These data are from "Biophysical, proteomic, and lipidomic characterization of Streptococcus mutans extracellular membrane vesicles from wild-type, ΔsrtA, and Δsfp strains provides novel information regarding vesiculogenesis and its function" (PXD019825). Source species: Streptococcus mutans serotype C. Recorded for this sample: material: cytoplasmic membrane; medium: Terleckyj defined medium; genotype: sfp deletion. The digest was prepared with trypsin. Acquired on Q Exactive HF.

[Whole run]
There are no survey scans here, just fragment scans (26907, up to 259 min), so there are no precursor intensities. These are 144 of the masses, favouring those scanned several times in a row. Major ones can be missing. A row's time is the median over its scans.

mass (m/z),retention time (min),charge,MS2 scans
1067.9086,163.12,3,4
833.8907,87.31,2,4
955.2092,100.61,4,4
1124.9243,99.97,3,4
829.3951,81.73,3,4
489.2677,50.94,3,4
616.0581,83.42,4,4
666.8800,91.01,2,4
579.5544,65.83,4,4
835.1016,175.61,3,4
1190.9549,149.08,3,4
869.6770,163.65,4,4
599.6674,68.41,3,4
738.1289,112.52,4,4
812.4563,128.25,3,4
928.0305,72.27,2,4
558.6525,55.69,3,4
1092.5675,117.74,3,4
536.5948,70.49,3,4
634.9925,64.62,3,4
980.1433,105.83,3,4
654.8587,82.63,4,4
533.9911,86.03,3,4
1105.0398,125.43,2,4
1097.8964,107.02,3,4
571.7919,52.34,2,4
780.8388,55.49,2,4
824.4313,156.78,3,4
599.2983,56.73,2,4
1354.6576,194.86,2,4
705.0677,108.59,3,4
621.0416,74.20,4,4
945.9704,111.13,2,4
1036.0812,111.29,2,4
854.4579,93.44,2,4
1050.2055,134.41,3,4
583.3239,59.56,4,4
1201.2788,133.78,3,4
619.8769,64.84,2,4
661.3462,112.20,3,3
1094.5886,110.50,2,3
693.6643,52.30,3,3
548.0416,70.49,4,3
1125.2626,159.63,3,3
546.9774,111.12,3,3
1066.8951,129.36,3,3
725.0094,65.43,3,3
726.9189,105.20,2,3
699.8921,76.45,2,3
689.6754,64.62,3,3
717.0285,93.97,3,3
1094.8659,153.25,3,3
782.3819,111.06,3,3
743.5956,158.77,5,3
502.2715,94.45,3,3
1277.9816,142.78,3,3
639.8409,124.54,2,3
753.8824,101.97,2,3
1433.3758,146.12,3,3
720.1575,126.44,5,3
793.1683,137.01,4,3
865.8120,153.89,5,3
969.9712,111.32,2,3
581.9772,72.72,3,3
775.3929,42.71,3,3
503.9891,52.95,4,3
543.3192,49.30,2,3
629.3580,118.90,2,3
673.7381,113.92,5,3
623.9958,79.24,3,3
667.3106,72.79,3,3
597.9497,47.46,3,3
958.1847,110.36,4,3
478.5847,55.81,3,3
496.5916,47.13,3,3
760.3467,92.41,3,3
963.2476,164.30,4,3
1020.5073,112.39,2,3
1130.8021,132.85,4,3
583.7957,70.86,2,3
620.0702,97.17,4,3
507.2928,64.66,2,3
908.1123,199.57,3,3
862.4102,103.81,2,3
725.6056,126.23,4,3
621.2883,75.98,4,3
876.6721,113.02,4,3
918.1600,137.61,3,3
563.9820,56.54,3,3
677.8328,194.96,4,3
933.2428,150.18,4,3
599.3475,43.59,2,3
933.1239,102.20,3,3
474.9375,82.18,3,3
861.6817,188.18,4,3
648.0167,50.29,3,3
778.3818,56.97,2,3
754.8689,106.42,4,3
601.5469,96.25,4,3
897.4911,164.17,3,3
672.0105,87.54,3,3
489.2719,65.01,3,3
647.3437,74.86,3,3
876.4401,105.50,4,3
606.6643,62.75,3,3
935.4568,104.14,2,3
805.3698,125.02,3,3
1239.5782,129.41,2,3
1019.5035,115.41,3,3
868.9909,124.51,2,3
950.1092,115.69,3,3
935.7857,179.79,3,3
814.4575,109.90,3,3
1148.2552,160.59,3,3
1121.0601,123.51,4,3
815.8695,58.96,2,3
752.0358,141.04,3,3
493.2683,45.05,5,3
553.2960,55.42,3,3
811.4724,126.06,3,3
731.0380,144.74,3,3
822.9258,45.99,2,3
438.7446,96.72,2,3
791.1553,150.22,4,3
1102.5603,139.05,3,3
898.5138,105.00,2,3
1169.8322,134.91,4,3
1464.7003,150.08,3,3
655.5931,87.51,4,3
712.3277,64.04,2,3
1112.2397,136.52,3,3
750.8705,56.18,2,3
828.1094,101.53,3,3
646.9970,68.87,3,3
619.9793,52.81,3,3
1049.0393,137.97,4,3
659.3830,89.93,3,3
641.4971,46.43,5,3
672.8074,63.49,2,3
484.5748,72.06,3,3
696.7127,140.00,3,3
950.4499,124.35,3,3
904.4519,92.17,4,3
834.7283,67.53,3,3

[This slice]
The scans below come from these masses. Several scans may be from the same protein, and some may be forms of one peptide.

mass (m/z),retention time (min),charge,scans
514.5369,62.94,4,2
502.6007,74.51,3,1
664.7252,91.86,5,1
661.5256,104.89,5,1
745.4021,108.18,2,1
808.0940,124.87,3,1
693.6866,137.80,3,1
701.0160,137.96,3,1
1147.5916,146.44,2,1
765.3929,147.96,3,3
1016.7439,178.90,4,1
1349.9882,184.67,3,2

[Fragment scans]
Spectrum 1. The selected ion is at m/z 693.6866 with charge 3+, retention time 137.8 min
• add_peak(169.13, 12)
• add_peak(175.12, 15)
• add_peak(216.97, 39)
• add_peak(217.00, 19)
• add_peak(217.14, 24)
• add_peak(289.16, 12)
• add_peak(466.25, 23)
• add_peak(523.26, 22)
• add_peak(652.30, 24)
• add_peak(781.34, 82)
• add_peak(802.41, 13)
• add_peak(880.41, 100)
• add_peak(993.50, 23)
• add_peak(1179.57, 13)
Putative peptide: IMLETDVVGQLVEEFSNR
Est. probability: 0.90
Runners-up: n/a
Annotated peaks: 175.12 y1; 217.14 a2; 289.16 y2; 523.26 y4; 652.30 y5; 781.34 y6; 802.41 b7; 880.41 y7; 993.50 y8

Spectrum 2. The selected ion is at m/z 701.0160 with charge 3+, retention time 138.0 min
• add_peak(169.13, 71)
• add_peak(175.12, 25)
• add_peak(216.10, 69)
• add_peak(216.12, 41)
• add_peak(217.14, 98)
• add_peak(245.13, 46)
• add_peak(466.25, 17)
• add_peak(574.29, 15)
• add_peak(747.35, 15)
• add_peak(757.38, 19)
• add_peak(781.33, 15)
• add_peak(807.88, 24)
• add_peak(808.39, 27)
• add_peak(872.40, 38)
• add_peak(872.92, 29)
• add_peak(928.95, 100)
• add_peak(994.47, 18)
Putative peptide: none found

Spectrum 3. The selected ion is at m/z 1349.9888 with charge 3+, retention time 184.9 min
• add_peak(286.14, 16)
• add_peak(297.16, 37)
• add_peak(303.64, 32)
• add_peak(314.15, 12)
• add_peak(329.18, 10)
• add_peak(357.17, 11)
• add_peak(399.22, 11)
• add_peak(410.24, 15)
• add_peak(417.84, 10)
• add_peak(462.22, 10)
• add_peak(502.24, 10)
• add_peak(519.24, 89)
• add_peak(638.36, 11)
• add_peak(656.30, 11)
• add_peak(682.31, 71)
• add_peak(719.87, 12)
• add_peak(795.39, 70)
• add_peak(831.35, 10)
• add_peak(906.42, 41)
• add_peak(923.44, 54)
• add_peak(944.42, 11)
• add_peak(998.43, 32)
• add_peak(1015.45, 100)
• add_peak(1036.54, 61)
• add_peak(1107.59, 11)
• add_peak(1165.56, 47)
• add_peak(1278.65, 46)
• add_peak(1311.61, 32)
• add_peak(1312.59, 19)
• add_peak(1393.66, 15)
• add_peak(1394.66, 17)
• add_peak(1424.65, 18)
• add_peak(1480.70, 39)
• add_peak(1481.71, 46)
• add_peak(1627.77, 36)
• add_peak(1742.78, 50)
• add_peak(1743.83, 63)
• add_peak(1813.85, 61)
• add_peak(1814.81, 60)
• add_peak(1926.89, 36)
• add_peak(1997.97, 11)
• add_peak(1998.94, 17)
Putative peptide: IAVDAMGGDNAPQAIVEGVNQALADFSDIEIQLYGDEAK
Est. probability: 0.90
Runners-up: n/a
Annotated peaks: 286.14 internal AVD; 297.16 internal APQ; 314.15 internal NQA; 329.18 y3-H2O; 357.17 internal AVDA; 399.22 b4; 410.24 internal PQAI; 462.22 y4; 519.24 y5; 682.31 y6; 795.39 y7; 906.42 y8-NH3; 923.44 y8; 944.42 b10; 998.43 b11-NH3; 1015.45 b11; 1036.54 y9; 1165.56 y10; 1278.65 y11; 1311.61 b14; 1393.66 y12; 1394.66 y12 M+1; 1480.70 y13; 1481.71 y13 M+1; 1627.77 y14; 1742.78 y15; 1813.85 y16; 1997.97 y18

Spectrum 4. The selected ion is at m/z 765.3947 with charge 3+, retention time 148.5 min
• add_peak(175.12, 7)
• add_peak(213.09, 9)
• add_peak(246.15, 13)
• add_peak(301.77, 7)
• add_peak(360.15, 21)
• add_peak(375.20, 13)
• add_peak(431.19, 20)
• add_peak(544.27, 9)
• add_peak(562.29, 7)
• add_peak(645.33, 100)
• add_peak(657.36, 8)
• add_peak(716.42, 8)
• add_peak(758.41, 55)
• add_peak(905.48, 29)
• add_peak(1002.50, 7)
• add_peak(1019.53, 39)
Putative peptide: ETFALLAADETLNFIGNVEAR
Est. probability: 0.90
Runners-up: n/a
Annotated peaks: 175.12 y1; 213.09 b2-H2O; 246.15 y2; 360.15 b3-H2O; 375.20 y3; 431.19 b4-H2O; 544.27 b5-H2O; 562.29 b5; 645.33 y6; 657.36 b6-H2O; 758.41 y7; 905.48 y8; 1002.50 y9-NH3; 1019.53 y9

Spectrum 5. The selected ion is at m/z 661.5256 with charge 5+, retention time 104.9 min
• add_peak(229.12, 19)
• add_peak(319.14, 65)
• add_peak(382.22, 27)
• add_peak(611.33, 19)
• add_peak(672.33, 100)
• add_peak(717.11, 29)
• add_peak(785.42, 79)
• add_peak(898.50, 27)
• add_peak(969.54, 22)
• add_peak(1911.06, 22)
Putative peptide: GFNMLDLGANAENTAHHLHQYAILGSFYAK
Est. probability: 0.60
Runners-up: n/a
Annotated peaks: 229.12 internal LD; 319.14 b3; 672.33 y6; 785.42 y7; 898.50 y8; 969.54 y9

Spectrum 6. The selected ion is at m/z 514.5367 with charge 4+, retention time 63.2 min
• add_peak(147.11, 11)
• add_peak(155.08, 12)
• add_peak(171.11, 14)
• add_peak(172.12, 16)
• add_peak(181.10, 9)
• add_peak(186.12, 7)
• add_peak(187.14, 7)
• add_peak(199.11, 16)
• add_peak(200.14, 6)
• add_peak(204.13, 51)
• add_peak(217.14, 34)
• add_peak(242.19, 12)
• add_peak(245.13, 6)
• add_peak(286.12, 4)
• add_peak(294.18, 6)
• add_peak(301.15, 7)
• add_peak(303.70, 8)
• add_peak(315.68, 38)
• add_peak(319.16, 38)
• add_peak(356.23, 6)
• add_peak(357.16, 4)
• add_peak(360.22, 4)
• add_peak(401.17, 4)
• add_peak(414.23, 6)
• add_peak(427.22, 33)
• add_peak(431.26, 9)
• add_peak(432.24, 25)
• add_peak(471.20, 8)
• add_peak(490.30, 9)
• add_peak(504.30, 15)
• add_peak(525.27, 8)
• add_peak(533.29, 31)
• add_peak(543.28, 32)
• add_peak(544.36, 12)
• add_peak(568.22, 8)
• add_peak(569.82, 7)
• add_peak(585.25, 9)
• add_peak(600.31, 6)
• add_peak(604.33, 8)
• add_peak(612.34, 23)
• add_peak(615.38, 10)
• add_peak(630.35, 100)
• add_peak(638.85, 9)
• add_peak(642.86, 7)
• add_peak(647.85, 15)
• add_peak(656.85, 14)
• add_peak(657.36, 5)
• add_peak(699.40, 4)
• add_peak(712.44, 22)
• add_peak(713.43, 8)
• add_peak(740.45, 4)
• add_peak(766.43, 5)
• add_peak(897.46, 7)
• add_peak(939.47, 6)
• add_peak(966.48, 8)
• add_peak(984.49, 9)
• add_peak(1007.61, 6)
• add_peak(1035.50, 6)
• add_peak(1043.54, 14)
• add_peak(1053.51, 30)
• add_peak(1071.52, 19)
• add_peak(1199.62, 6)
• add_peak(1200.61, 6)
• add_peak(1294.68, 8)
Putative peptide: IKNIDRPGLMSSLPTIDGK
Est. probability: 0.99
Runners-up: n/a
Annotated peaks: 147.11 y1; 155.08 internal PG; 171.11 internal GL; 181.10 internal PT-H2O; 186.12 y2-H2O; 199.11 internal PT; 204.13 y2; 217.14 internal LM-CO; 242.19 b2; 245.13 internal LM; 301.15 y3-H2O; 315.68 y6 2+; 319.16 y3; 356.23 b3; 414.23 y4-H2O; 427.22 internal PTID; 432.24 y4; 504.30 b9 2+; 533.29 y5; 569.82 b10 2+; 604.33 b11-H2O 2+; 612.34 y6-H2O; 630.35 y6; 647.85 b12-H2O 2+; 656.85 b12 2+; 740.45 b6; 1007.61 b9; 1200.61 y12-H2O; 1294.68 b12-H2O

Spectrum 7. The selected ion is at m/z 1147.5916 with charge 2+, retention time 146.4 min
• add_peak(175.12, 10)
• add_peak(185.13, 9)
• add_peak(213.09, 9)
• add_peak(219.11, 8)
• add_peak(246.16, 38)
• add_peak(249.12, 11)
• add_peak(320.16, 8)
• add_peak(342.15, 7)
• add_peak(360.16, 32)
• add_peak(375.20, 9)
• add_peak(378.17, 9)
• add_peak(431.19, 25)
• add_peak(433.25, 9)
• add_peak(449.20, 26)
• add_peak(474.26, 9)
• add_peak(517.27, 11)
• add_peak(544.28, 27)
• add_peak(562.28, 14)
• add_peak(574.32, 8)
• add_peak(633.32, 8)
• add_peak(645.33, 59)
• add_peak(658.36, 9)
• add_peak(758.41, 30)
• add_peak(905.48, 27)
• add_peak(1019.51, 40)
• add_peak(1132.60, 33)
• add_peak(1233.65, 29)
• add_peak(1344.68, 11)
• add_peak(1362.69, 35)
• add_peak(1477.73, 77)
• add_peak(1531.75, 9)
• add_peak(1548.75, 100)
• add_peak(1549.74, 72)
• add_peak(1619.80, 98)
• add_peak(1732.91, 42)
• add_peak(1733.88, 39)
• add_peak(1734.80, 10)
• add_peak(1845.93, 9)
The same neutral mass as scan 4, in a different charge state, but 2 min earlier. Shared peaks include scan 4's b5, y1, y2, y3, y6, y7, y8 and y9.
Putative peptide: ETFALLAADETLNFIGNVEAR
Est. probability: 0.99
Runners-up: n/a
Annotated peaks: 175.12 y1; 185.13 internal AL; 213.09 b2-H2O; 219.11 internal FA; 246.16 y2; 249.12 internal TF; 320.16 internal TFA; 360.16 b3-H2O; 375.20 y3; 378.17 b3; 431.19 b4-H2O; 433.25 internal TFAL; 449.20 b4; 474.26 y4; 544.28 b5-H2O; 562.28 b5; 645.33 y6; 758.41 y7; 905.48 y8; 1019.51 y9; 1132.60 y10; 1233.65 y11; 1344.68 y12-H2O; 1362.69 y12; 1477.73 y13; 1531.75 y14-NH3; 1548.75 y14; 1619.80 y15; 1732.91 y16

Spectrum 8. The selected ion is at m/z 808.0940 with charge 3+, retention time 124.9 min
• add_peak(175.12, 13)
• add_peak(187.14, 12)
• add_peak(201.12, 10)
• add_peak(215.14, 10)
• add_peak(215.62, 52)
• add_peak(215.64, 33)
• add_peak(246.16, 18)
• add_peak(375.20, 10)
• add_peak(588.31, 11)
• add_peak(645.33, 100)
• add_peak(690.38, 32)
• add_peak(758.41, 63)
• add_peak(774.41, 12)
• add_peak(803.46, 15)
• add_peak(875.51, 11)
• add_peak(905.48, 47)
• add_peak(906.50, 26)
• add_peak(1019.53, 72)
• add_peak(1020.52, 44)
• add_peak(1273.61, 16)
Compared with scan 7, the neutral mass is about 128.09 Da heavier. Recurring here: that scan's y1, y2, y3, y6, y7, y8 and y9. Moved by the same mass: scan 7's b5 to 690.38 (b6 here).
Putative peptide: KETFALLAADETLNFIGNVEAR
Est. probability: 0.90
Runners-up: n/a
Annotated peaks: 175.12 y1; 187.14 internal TL-CO; 215.14 internal TL; 246.16 y2; 375.20 y3; 588.31 y5; 645.33 y6; 690.38 b6; 758.41 y7; 803.46 b7; 905.48 y8; 1019.53 y9; 1273.61 b12-NH3

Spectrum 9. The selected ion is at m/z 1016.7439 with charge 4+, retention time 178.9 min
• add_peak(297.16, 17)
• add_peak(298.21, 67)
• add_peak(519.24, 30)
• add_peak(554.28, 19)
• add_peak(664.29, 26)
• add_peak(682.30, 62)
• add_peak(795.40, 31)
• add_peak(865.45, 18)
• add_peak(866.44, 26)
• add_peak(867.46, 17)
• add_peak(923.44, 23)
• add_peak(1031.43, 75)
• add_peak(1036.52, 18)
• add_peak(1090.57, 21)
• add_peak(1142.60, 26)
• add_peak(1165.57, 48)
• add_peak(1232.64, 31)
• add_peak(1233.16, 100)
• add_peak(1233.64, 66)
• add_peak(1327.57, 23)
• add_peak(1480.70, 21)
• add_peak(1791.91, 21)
Compared with scan 3, this peptide measures about 16.00 Da heavier. Shared peaks include that scan's y5, y6, y7, y8, y9, y10 and y13. Shifted by that mass: that scan's b11 to 1031.43.
Putative peptide: IAVDAM[+15.9949]GGDNAPQAIVEGVNQALADFSDIEIQLYGDEAK
Est. probability: 0.60
Runners-up: n/a
Annotated peaks: 519.24 y5; 664.29 y6-H2O; 682.30 y6; 795.40 y7; 923.44 y8; 1031.43 b11; 1036.52 y9; 1165.57 y10; 1327.57 b14; 1480.70 y13

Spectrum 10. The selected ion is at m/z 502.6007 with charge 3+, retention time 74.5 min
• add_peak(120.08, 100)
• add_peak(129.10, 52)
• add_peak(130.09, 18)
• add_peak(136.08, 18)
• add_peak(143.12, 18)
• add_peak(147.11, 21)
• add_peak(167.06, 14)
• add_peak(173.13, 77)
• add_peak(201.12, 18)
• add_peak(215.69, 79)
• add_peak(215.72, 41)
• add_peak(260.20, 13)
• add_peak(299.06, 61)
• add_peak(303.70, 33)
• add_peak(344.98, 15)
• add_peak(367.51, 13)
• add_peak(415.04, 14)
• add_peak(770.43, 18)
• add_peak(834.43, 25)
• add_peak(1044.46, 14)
Putative peptide: SIEGTALGIM[+15.9949]EQLK
Est. probability: 0.90
Runners-up: n/a
Annotated peaks: 129.10 y1-H2O; 130.09 y1-NH3; 147.11 y1; 173.13 a2; 201.12 b2; 260.20 y2; 834.43 y7

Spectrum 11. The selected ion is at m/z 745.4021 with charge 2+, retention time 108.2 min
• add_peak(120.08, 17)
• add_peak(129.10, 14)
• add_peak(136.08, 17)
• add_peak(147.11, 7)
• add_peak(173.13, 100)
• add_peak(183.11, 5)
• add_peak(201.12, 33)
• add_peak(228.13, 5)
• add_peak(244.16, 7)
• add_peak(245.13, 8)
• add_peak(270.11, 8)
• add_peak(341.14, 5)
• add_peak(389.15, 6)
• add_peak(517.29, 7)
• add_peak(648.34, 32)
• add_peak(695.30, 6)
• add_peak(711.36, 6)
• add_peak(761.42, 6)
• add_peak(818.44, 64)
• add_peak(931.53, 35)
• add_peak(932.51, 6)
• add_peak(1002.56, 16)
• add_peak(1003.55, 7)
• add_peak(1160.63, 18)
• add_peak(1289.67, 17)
Relative to scan 10, this peptide measures about 15.99 Da lighter. The peaks in common include that scan's b2 and y1. Moved by the same mass: scan 10's y7 to 818.44.
Putative peptide: SIEGTALGIMEQLK
Est. probability: 0.99
Runners-up: n/a
Annotated peaks: 129.10 y1-H2O; 147.11 y1; 173.13 a2; 183.11 b2-H2O; 201.12 b2; 245.13 internal IM; 389.15 internal MEQ; 517.29 y4; 648.34 y5; 711.36 b8-H2O; 761.42 y6; 818.44 y7; 931.53 y8; 1002.56 y9; 1160.63 y11; 1289.67 y12

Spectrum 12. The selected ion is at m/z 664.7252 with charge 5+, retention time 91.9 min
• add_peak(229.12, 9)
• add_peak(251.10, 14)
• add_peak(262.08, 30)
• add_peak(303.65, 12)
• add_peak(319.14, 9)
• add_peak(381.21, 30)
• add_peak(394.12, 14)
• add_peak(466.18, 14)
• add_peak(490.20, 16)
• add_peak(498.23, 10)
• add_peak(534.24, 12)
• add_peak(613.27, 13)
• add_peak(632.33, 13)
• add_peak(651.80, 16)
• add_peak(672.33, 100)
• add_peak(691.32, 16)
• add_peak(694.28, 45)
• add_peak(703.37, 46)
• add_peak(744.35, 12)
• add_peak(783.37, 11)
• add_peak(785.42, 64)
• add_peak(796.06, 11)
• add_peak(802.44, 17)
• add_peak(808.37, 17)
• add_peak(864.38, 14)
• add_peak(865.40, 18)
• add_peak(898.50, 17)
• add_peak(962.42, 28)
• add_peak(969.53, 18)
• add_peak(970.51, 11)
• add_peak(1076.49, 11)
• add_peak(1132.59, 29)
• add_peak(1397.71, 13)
Putative peptide: GFNM[+15.9949]LDLGANAENTAHHLHQYAILGSFYAK
Est. probability: 0.90
Runners-up: n/a
Annotated peaks: 229.12 internal LD; 262.08 internal NM[+15.9949]; 319.14 b3; 381.21 y3; 466.18 b4; 490.20 internal NM[+15.9949]LD; 672.33 y6; 694.28 b6; 785.42 y7; 864.38 b8; 898.50 y8; 969.53 y9; 1132.59 y10; 1397.71 y12

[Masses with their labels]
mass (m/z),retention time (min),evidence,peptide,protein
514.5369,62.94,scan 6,IKNIDRPGLMSSLPTIDGK,plsX
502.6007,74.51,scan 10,SIEGTALGIM[+15.9949]EQLK,plsX
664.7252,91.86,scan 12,GFNM[+15.9949]LDLGANAENTAHHLHQYAILGSFYAK,plsX
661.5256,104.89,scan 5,GFNMLDLGANAENTAHHLHQYAILGSFYAK (uncertain),"plsX, if the peptide is right"
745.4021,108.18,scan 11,SIEGTALGIMEQLK,plsX
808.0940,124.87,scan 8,KETFALLAADETLNFIGNVEAR,plsX
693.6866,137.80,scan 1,IMLETDVVGQLVEEFSNR,plsX
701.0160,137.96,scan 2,unlabelled,-
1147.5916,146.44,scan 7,ETFALLAADETLNFIGNVEAR,plsX
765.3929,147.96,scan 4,ETFALLAADETLNFIGNVEAR,plsX
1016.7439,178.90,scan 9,IAVDAM[+15.9949]GGDNAPQAIVEGVNQALADFSDIEIQLYGDEAK (uncertain),"plsX, if the peptide is right"
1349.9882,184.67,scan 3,IAVDAMGGDNAPQAIVEGVNQALADFSDIEIQLYGDEAK,plsX

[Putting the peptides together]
- Scans 1, 3, 4, 6, 7, 8, 10, 11 and 12: 7 peptides of Phosphate acyltransferase (plsX, Q8DWL9). These scans cover residues 4-42, 115-163, 190-211, 234-247 and 313-330 of its 332 residues. Scans 5 and 9 may belong here too.